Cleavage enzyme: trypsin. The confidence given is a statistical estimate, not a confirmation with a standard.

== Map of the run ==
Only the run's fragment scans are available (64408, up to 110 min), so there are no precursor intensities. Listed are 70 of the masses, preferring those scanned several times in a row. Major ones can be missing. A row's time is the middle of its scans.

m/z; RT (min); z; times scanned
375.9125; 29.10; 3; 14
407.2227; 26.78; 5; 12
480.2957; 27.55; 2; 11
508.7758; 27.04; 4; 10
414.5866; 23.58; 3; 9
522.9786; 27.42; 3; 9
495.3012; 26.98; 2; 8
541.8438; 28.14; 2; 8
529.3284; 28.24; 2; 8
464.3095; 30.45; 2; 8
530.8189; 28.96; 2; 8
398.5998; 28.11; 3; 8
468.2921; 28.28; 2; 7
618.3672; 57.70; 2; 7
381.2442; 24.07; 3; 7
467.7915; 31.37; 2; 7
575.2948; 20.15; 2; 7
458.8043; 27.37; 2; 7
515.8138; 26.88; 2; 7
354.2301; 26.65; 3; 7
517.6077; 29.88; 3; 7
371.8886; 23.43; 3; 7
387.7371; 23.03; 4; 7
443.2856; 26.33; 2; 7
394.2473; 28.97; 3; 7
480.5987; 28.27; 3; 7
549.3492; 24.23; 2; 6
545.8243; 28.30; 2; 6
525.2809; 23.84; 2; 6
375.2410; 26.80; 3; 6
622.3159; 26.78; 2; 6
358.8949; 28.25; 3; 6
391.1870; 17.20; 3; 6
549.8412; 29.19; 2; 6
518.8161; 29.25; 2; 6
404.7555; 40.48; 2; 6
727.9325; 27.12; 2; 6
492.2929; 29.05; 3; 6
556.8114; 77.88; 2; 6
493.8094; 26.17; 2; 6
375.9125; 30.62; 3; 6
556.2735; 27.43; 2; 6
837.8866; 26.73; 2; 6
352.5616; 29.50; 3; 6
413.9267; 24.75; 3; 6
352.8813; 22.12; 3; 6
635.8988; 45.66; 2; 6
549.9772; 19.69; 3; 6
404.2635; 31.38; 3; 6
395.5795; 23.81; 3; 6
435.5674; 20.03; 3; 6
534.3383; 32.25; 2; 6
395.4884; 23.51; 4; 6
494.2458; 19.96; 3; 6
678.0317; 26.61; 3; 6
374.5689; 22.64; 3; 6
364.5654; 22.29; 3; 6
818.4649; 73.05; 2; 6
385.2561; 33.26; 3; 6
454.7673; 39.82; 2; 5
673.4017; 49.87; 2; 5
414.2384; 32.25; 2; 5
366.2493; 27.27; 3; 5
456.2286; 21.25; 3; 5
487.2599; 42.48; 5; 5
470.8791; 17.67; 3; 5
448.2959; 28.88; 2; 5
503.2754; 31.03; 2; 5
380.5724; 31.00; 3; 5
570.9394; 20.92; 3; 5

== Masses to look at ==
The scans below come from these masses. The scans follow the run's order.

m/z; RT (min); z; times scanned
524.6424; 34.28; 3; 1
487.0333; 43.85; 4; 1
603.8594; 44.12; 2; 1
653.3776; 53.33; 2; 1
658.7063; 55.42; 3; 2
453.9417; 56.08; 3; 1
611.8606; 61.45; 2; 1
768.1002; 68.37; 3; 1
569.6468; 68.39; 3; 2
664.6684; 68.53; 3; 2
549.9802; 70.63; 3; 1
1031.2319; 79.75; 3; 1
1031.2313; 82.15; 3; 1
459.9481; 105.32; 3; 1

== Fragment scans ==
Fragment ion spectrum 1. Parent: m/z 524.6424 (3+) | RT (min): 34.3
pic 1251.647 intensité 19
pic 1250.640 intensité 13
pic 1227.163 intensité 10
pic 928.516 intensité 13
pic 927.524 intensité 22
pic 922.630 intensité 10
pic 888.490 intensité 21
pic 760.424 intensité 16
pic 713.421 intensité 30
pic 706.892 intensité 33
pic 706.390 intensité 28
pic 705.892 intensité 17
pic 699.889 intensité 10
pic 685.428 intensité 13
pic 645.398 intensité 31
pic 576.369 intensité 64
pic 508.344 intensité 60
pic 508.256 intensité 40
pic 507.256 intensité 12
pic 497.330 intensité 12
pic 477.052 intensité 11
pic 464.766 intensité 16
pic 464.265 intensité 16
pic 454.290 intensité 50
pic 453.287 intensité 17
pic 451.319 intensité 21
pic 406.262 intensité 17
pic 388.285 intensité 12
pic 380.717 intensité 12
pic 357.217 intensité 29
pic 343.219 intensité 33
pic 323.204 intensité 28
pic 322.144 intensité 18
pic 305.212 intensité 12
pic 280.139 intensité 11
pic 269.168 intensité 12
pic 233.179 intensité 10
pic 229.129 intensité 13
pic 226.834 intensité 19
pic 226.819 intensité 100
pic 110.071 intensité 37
Peptide call: [TMTpro]-TIGHVDHGK[TMTpro]
Estimated probability: 99%
Peak annotations:
110.071,H immonium
305.212,cleaved tag
323.204,y3++
357.217,b4++
380.717,y4++
406.262,b1
451.319,y1
464.265,b6++
464.766,b6++ iso1
508.344,y2
576.369,b3
645.398,y3
685.428,a4
713.421,b4
760.424,y4
927.524,b6

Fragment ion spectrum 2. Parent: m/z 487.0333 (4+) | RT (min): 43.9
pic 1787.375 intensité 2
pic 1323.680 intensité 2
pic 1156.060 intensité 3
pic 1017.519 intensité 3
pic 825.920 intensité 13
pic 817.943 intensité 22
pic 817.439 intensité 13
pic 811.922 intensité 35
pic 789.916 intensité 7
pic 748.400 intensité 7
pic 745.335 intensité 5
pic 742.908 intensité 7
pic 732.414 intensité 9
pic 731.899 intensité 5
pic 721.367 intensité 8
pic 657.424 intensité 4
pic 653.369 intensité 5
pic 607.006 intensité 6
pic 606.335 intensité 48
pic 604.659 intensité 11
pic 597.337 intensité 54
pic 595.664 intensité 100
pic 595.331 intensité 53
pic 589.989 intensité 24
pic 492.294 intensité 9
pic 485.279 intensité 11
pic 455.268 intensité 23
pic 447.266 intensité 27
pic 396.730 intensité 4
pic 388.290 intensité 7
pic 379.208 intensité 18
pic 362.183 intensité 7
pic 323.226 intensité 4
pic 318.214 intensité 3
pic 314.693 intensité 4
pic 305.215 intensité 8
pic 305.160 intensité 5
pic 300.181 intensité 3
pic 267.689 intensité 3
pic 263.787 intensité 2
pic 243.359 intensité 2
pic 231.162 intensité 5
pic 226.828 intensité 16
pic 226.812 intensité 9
Peptide call: [TMTpro]-RTTEK[TMTpro]DNLGFR
Estimated probability: 99%
Peak annotations:
231.162,b1++
305.160,y2-NH3
305.215,cleaved tag
362.183,y3-NH3
379.208,y3
396.730,b4++
447.266,b6+++
485.279,b7+++
492.294,y4
606.335,y5
721.367,y6
742.908,y10++

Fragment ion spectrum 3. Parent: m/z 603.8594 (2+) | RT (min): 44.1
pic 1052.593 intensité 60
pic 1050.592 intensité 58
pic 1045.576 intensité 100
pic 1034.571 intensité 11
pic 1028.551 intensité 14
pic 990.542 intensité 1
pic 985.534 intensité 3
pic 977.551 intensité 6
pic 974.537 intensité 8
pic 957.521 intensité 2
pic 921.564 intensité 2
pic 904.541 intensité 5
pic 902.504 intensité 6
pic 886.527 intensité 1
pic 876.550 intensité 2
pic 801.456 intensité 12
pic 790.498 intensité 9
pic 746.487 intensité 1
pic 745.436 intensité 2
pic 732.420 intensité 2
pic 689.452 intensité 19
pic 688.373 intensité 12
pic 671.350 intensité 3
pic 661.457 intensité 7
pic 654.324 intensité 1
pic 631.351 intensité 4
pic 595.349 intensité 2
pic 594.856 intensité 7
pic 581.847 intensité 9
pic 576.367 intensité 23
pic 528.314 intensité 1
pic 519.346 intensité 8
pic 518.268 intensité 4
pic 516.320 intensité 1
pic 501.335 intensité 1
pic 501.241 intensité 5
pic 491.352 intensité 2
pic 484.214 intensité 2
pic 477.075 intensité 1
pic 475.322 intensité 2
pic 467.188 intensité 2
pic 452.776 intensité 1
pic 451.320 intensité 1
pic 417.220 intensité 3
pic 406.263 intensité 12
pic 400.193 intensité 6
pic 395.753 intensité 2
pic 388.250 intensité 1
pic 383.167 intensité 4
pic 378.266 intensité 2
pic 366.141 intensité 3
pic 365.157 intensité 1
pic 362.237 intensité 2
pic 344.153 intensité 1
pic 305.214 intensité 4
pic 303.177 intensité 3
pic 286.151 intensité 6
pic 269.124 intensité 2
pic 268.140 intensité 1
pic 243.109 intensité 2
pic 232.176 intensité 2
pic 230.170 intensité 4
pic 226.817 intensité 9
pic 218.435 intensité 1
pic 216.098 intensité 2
Peptide call: [TMTpro]-TIGITNQR
Estimated probability: 99%
Peak annotations:
286.151,y2-NH3
303.177,y2
305.214,cleaved tag
378.266,a1
400.193,y3-NH3
406.263,b1
417.220,y3
491.352,a2
501.241,y4-NH3
501.335,b2-H2O
518.268,y4
519.346,b2
576.367,b3
594.856,parent-H2O++
595.349,parent-NH3++
631.351,y5
661.457,a4
671.350,y6-NH3
688.373,y6
689.452,b4
790.498,b5
801.456,y7
876.550,a6
886.527,b6-H2O
904.541,b6

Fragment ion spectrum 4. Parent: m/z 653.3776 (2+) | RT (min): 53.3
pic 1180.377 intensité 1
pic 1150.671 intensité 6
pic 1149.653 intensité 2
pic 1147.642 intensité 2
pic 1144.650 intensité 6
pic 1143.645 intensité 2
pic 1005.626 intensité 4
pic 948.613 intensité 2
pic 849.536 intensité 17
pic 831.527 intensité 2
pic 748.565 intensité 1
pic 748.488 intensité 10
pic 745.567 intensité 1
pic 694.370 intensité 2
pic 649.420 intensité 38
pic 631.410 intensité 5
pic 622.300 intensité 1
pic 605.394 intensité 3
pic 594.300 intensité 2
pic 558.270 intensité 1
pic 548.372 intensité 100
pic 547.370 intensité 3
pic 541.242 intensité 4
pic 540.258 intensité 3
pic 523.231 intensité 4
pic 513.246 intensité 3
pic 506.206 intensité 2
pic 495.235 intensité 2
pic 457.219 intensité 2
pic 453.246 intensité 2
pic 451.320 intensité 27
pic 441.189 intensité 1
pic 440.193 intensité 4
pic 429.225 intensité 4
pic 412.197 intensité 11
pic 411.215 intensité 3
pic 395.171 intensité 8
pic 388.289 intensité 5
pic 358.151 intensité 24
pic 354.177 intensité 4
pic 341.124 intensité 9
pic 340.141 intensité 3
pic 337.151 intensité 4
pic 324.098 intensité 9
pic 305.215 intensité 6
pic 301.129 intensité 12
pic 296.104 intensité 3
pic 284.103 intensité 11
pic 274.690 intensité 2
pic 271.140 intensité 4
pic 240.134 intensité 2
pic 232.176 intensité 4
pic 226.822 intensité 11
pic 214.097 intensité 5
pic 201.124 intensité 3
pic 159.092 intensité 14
Peptide call: WNGVTVTPK[TMTpro]
Estimated probability: 99%
Peak annotations:
159.092,W immonium
201.124,internal VT
271.140,internal NGV
284.103,b2-NH3
301.129,b2
305.215,cleaved tag
340.141,b3-H2O
341.124,b3-NH3
358.151,b3
429.225,a4
440.193,b4-NH3
451.320,y1
457.219,b4
540.258,b5-H2O
541.242,b5-NH3
548.372,y2
558.270,b5
631.410,y3-H2O
649.420,y3
748.488,y4
831.527,y5-H2O
849.536,y5
948.613,y6
1005.626,y7

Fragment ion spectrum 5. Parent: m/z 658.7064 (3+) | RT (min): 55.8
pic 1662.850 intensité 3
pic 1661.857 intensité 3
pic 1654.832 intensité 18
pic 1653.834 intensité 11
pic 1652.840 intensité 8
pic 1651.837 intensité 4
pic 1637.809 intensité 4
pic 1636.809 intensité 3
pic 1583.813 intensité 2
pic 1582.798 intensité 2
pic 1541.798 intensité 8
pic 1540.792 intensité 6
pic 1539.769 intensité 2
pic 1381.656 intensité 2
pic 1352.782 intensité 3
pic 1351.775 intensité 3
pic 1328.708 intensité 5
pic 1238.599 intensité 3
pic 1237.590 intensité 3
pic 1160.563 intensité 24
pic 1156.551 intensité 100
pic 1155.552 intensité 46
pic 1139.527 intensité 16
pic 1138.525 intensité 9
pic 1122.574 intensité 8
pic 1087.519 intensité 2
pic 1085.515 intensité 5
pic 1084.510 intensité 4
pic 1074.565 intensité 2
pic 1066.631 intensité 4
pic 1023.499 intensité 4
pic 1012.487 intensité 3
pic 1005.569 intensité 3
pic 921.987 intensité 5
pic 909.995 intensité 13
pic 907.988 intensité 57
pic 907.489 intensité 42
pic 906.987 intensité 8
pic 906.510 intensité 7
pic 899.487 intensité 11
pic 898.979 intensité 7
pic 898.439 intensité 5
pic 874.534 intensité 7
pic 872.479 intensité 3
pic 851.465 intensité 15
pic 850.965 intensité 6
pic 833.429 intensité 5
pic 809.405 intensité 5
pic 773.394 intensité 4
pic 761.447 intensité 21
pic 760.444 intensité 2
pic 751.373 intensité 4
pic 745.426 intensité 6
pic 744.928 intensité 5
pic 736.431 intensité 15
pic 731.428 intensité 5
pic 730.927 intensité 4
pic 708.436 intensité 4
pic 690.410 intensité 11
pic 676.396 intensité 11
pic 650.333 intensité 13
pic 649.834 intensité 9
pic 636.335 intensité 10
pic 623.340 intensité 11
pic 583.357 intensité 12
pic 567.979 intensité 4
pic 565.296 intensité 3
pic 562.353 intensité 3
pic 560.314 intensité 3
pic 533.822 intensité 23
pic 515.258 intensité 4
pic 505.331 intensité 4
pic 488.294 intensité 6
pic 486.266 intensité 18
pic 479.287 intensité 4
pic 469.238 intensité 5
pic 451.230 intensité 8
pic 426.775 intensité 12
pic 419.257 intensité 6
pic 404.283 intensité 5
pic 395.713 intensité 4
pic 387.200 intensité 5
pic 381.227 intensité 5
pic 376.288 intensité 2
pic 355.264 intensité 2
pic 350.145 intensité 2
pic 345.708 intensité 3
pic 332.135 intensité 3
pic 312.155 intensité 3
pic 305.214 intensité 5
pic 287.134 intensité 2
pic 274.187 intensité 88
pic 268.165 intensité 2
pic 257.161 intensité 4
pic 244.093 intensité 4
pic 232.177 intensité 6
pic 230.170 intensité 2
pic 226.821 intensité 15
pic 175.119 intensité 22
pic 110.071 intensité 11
Peptide call: [TMTpro]-K[TMTpro]DVDVWHPDVR
Estimated probability: 99%
Peak annotations:
110.071,H immonium
175.119,y1
257.161,y2-NH3
274.187,y2
305.214,cleaved tag
312.155,internal PDV
350.145,internal HPD
426.775,b2++
469.238,y4-NH3
486.266,y4
533.822,b4++
583.357,b5++
676.396,b6++
744.928,b7++
745.426,b7++ iso1
809.405,y6
850.965,b9++
1023.499,y8
1066.631,b4
1122.574,y9
1237.590,y10
1238.599,y10 iso1
1351.775,b6
1352.782,b6 iso1

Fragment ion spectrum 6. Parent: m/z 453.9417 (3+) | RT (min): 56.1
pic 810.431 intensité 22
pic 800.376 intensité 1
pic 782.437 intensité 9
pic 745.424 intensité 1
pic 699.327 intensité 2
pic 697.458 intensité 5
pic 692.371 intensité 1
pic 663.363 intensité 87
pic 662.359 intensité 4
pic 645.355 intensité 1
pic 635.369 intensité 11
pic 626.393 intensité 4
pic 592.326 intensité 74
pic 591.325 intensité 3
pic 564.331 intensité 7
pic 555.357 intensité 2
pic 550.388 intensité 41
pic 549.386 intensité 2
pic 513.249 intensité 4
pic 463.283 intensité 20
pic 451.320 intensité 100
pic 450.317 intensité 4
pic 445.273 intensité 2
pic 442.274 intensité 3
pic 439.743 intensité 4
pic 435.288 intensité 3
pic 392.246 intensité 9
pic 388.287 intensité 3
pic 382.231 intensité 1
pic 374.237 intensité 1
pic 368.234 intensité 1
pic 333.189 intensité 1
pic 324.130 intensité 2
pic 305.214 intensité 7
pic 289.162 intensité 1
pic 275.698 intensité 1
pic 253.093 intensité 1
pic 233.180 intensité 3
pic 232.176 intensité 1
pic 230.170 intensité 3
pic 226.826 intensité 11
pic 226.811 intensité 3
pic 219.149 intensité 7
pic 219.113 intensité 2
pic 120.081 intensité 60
Peptide call: [TMTpro]-SAEAFVK[TMTpro]
Estimated probability: 99%
Peak annotations:
120.081,F immonium
219.113,internal AF
275.698,y2++
305.214,cleaved tag
392.246,b1
435.288,a2
445.273,b2-H2O
451.320,y1
463.283,b2
550.388,y2
564.331,a3
592.326,b3
635.369,a4
645.355,b4-H2O
663.363,b4
697.458,y3
782.437,a5
810.431,b5
Looks chimeric with: [TMTpro]-HIAHDFNDPLTWSHNR/5 at m/z 453.63, with y2 289.162, y4 513.249, b2 555.357, b3 626.393, y5 699.327, y6 800.376

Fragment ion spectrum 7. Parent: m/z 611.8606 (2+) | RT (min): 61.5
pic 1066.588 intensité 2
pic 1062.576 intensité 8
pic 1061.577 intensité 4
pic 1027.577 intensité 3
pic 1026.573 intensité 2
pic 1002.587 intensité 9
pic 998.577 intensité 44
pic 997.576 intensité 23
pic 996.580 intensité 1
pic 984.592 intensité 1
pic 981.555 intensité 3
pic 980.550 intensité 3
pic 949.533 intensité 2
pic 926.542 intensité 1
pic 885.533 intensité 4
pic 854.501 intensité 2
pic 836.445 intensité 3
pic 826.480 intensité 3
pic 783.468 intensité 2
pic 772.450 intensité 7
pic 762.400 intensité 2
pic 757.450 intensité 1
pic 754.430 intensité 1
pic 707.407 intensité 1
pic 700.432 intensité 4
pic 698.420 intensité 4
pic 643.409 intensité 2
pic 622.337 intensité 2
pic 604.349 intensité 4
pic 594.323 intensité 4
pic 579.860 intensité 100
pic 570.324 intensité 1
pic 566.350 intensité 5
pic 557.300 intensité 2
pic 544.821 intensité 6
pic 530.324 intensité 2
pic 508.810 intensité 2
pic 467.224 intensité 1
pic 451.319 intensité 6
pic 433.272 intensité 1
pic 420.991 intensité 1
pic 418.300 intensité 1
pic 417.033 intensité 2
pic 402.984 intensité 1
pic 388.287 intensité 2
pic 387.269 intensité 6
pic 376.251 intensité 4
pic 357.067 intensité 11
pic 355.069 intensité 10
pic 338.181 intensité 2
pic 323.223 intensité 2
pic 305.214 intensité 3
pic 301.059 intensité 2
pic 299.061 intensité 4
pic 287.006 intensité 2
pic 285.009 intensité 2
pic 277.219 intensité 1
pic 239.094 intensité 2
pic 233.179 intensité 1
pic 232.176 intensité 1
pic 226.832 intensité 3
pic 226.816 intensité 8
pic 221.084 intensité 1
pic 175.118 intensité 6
Peptide call: [TMTpro]-AM[Oxidation]ALELVR
Estimated probability: 90%
Peak annotations:
175.118,y1
305.214,cleaved tag
376.251,b1
387.269,y3
530.324,b3-CH4SO
579.860,parent-CH4SO++
594.323,b3
643.409,b4-CH4SO
700.432,y6
707.407,b4
772.450,b5-CH4SO
783.468,y7-CH4SO
836.445,b5
885.533,b6-CH4SO
949.533,b6

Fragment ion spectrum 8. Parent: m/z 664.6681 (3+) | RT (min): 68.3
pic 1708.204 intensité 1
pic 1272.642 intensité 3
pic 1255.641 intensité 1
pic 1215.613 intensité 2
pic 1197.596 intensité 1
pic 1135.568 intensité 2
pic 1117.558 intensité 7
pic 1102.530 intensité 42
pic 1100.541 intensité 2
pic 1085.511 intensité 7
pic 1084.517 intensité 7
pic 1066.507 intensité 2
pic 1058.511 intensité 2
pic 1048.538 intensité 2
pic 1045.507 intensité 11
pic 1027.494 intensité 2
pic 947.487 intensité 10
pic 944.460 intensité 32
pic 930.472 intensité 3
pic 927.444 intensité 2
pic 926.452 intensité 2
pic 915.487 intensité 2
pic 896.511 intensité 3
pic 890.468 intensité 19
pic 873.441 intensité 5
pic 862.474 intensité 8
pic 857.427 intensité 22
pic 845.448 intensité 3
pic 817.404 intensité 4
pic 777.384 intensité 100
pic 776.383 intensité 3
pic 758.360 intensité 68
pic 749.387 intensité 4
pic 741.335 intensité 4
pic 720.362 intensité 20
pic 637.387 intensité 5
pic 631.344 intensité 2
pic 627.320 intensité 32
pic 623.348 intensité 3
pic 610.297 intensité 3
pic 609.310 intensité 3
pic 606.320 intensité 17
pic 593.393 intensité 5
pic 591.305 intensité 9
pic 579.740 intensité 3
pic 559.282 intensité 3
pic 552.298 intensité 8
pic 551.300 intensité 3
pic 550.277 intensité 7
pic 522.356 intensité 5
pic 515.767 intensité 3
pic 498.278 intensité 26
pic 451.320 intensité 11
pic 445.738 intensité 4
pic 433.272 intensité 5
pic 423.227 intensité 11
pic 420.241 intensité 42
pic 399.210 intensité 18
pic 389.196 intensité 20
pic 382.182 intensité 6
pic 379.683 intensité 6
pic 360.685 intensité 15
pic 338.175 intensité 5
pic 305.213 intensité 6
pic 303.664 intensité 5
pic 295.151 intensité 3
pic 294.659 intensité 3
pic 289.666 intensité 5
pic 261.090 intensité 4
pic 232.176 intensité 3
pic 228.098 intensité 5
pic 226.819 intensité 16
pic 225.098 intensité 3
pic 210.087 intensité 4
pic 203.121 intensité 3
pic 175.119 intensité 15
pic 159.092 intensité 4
Peptide call: [TMTpro]-DWNGLGTSVMEVSHR
Estimated probability: 99%
Peak annotations:
159.092,W immonium
175.119,y1
225.098,internal SH
261.090,internal ME
295.151,y2-NH3
305.213,cleaved tag
379.683,y6++
382.182,y3-NH3
399.210,y3
420.241,b1
498.278,y4
606.320,b2
609.310,y5-H2O
610.297,y5-NH3
627.320,y5
720.362,b3
741.335,y6-NH3
749.387,a4
758.360,y6
777.384,b4
857.427,y7
862.474,a5
873.441,b5-NH3
890.468,b5
926.452,y8-H2O
930.472,b6-NH3
944.460,y8
947.487,b6
1027.494,y9-H2O
1045.507,y9
1048.538,b7
1084.517,y10-H2O
1085.511,y10-NH3
1102.530,y10
1117.558,b8-H2O
1135.568,b8
1197.596,y11-H2O
1215.613,y11
1272.642,y12

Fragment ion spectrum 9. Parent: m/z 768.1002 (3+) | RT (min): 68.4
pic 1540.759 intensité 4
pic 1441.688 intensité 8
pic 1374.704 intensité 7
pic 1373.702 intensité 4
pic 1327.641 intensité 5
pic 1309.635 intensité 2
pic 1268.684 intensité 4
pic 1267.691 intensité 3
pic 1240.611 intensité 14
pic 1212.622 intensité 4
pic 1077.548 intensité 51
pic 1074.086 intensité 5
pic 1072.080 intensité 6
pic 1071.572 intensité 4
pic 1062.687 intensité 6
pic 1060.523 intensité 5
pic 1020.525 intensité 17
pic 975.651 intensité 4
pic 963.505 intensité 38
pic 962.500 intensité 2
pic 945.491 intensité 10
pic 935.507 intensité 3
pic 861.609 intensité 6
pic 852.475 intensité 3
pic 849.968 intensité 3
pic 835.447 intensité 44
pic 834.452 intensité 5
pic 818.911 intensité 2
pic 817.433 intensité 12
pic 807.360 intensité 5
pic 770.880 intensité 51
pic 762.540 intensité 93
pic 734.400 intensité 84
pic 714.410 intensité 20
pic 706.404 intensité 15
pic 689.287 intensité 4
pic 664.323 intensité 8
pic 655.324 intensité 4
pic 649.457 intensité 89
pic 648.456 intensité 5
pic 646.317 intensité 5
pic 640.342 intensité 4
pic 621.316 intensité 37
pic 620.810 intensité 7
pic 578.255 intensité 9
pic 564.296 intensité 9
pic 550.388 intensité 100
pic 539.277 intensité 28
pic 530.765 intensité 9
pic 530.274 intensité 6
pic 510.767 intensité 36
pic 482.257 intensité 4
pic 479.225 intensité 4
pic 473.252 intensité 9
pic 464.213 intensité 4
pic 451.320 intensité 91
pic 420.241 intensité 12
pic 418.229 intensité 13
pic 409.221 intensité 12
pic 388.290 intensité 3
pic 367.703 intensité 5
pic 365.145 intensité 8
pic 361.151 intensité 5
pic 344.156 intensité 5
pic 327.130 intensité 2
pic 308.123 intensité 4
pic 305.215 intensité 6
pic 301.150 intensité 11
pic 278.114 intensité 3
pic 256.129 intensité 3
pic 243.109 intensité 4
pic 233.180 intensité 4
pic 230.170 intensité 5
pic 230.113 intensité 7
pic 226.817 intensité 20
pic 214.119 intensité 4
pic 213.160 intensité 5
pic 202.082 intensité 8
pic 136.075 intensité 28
Peptide call: [TMTpro]-DGSGITQGGYSNVIVVK[TMTpro]
Estimated probability: 99%
Peak annotations:
136.075,Y immonium
202.082,internal SN
213.160,internal VI
214.119,internal NV
230.113,internal TQ
243.109,internal QGG
278.114,internal GGY
301.150,internal SNV
305.215,cleaved tag
308.123,internal GYS
344.156,internal TQGG
365.145,internal YSN
420.241,b1
451.320,y1
464.213,internal YSNV
550.388,y2
564.296,b3
621.316,b4
649.457,y3
706.404,a5
734.400,b5
762.540,y4
817.433,b6-H2O
835.447,b6
861.609,y5
935.507,a7
945.491,b7-H2O
963.505,b7
975.651,y6
1020.525,b8
1060.523,b9-NH3
1062.687,y7
1077.548,b9
1212.622,a10
1240.611,b10
1309.635,b11-H2O
1327.641,b11
1441.688,b12
1540.759,b13

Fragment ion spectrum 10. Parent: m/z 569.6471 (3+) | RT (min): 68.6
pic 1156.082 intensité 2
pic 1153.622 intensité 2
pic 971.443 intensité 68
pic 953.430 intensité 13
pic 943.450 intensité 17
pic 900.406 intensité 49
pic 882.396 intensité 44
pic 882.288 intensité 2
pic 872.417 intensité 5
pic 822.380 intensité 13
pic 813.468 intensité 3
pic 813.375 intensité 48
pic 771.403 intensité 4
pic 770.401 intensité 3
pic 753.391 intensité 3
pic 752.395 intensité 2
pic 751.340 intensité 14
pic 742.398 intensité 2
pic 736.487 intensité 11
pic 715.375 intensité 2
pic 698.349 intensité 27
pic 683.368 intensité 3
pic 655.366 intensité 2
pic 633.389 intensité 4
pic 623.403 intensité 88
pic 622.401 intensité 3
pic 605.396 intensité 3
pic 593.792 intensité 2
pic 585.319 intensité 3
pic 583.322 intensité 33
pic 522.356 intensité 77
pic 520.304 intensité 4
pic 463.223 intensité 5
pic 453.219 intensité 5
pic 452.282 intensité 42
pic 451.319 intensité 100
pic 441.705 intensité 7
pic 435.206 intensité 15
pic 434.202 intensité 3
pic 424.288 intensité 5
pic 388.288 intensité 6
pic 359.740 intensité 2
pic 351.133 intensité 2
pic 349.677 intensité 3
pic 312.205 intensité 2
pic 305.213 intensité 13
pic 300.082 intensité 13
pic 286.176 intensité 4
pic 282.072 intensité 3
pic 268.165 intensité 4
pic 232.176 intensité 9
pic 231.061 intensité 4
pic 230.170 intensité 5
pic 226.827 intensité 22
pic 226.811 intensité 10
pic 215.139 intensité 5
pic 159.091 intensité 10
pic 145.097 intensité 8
Peptide call: [TMTpro]-FMDDSAITAK[TMTpro]
Estimated probability: 99%
Peak annotations:
215.139,internal IT
231.061,internal DD
268.165,internal AIT-H2O
286.176,internal AIT
305.213,cleaved tag
312.205,y3++
359.740,y4-H2O++
424.288,a1
451.319,y1
452.282,b1
522.356,y2
583.322,b2
605.396,y3-H2O
623.403,y3
698.349,b3
736.487,y4
813.375,b4
872.417,a5
882.396,b5-H2O
900.406,b5
943.450,a6
953.430,b6-H2O
971.443,b6

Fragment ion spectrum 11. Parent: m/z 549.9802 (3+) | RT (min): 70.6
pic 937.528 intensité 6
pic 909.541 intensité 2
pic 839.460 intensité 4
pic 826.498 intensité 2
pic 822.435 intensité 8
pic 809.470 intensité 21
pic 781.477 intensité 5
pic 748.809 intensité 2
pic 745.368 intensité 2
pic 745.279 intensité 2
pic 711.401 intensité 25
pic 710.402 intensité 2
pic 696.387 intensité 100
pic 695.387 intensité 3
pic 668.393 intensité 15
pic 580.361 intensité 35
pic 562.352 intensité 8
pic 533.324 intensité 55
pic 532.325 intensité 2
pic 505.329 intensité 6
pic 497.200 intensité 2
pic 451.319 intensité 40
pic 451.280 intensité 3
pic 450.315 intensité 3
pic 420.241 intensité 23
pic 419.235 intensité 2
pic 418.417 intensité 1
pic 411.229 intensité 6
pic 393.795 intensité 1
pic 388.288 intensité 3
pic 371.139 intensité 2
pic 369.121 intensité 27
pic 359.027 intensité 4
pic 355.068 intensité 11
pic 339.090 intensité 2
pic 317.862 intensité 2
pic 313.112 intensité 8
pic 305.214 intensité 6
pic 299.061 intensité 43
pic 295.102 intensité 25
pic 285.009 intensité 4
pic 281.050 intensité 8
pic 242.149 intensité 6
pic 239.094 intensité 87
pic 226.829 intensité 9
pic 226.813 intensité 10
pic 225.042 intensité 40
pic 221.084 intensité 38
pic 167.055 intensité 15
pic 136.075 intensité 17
Peptide call: [TMTpro]-DLYLQMEK[TMTpro]
Estimated probability: 99%
Peak annotations:
136.075,Y immonium
242.149,internal LQ
305.214,cleaved tag
411.229,y4-H2O++
420.241,b1
451.319,y1
505.329,a2
533.324,b2
562.352,y2-H2O
580.361,y2
668.393,a3
696.387,b3
711.401,y3
781.477,a4
809.470,b4
822.435,y4-NH3
839.460,y4
909.541,a5
937.528,b5

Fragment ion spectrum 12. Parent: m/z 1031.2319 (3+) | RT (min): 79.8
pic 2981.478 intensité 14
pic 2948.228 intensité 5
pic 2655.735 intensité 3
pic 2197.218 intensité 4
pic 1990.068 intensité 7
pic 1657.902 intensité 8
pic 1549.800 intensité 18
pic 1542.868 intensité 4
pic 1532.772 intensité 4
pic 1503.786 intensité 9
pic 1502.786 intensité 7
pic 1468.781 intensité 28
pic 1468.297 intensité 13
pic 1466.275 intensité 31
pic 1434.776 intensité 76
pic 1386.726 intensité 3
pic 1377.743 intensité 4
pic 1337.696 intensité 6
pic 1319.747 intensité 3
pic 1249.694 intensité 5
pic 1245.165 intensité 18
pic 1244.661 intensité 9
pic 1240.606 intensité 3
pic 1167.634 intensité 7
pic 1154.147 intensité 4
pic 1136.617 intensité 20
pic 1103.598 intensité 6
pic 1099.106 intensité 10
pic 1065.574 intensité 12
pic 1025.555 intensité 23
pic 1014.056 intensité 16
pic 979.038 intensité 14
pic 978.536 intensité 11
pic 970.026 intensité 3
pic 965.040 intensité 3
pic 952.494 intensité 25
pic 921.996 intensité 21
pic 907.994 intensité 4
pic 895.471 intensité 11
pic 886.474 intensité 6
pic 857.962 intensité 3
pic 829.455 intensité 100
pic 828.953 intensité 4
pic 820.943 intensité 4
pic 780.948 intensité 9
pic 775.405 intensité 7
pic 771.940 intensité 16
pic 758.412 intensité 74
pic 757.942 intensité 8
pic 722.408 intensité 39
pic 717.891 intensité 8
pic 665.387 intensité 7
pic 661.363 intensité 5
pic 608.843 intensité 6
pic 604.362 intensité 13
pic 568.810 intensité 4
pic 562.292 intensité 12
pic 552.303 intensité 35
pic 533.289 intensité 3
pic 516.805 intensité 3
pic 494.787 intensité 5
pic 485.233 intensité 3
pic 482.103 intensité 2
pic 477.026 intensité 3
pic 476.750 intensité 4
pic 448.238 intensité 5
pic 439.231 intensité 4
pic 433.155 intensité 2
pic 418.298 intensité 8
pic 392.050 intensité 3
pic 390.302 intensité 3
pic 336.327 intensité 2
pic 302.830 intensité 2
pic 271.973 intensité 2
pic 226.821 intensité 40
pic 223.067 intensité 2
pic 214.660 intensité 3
Peptide call: [TMTpro]-IGEIRDDILNVN[Deamidated]GGAIALGHPVGATGTR
Estimated probability: 99%
Peak annotations:
390.302,a1
418.298,b1
439.231,y9-H2O++
448.238,y9++
476.750,y10++
494.787,b6++
533.289,y11++
552.303,b7++
562.292,y6
568.810,y12++
604.362,b3
608.843,b8++
661.363,y7
665.387,b9++
717.891,y16++
722.408,b10++
758.412,y8
771.940,b11++
775.405,y17++
820.943,b12-NH3++
829.455,b12++
857.962,b13++
886.474,b14++
895.471,y9
921.996,b15++
952.494,y10
970.026,b16-NH3++
978.536,b16++
979.038,b16++ iso1
1014.056,b17++
1025.555,parent-NH3+++
1065.574,y11
1099.106,b19++
1103.598,b7
1136.617,y12
1167.634,b20++
1244.661,y25++
1245.165,y25++ iso1
1249.694,y13
1337.696,y27++
1377.743,y15
1434.776,y16
1532.772,y17-NH3
1542.868,b11
1549.800,y17
1657.902,b12
2197.218,b19

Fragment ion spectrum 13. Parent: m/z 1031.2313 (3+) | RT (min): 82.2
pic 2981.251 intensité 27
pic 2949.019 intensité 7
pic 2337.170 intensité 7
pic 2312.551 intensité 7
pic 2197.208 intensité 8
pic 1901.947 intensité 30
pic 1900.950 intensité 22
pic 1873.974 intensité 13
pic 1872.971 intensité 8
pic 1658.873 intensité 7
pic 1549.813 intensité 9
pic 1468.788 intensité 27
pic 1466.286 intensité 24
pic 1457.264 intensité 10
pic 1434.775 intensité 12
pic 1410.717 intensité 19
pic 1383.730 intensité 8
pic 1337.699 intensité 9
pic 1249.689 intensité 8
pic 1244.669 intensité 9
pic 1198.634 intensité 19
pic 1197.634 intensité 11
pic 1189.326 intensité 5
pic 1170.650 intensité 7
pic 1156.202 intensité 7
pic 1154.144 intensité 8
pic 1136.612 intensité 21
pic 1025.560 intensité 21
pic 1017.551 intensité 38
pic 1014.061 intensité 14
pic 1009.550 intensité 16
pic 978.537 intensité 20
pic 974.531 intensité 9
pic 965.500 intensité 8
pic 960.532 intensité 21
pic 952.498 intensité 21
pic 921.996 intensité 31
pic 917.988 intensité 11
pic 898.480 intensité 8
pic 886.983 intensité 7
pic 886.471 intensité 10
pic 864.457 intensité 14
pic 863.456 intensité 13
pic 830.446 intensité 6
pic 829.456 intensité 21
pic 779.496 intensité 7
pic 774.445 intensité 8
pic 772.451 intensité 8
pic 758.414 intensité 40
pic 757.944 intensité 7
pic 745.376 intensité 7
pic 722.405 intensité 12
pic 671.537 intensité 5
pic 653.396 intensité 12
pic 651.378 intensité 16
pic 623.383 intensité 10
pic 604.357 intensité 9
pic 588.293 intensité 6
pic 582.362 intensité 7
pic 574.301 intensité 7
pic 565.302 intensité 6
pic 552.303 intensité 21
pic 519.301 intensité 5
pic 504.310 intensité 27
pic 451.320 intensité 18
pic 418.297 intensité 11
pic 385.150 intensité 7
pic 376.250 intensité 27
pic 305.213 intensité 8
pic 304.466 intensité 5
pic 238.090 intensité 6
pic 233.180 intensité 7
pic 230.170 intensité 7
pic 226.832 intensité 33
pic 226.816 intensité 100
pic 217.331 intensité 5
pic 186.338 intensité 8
Same precursor as scan 12, but 2 min later. The peaks in common include scan 12's y8, y10, y12, y13, y16, y17, y25++ and y27++.
Peptide call: [TMTpro]-IGEIRDDILNVN[Deamidated]GGAIALGHPVGATGTR
Estimated probability: 90%
Peak annotations:
305.213,cleaved tag
418.297,b1
552.303,b7++
604.357,b3
722.405,b10++
758.414,y8
829.456,b12++
886.471,b14++
921.996,b15++
952.498,y10
978.537,b16++
1014.061,b17++
1025.560,parent-NH3+++
1136.612,y12
1244.669,y25++
1249.689,y13
1337.699,y27++
1434.775,y16
1549.813,y17
2197.208,b19

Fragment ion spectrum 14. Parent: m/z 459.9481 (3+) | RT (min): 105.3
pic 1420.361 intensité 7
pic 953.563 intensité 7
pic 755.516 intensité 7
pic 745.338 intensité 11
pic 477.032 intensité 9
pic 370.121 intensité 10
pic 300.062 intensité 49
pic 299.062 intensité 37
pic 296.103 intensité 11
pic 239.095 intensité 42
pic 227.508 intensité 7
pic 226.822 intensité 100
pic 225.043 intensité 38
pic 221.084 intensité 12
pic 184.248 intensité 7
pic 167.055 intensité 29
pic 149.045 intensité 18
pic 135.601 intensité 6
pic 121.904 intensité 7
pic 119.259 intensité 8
Peptide call: no confident match

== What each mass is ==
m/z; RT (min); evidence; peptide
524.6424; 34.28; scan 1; [TMTpro]-TIGHVDHGK[TMTpro]
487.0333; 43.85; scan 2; [TMTpro]-RTTEK[TMTpro]DNLGFR
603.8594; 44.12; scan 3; [TMTpro]-TIGITNQR
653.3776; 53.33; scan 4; WNGVTVTPK[TMTpro]
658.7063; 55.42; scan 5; [TMTpro]-K[TMTpro]DVDVWHPDVR
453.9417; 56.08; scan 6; [TMTpro]-SAEAFVK[TMTpro]
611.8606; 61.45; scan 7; [TMTpro]-AM[Oxidation]ALELVR
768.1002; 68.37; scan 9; [TMTpro]-DGSGITQGGYSNVIVVK[TMTpro]
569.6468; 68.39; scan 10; [TMTpro]-FMDDSAITAK[TMTpro]
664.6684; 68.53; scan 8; [TMTpro]-DWNGLGTSVMEVSHR
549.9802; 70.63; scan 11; [TMTpro]-DLYLQMEK[TMTpro]
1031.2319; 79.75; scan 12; [TMTpro]-IGEIRDDILNVN[Deamidated]GGAIALGHPVGATGTR
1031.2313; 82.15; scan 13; [TMTpro]-IGEIRDDILNVN[Deamidated]GGAIALGHPVGATGTR
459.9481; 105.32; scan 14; unassigned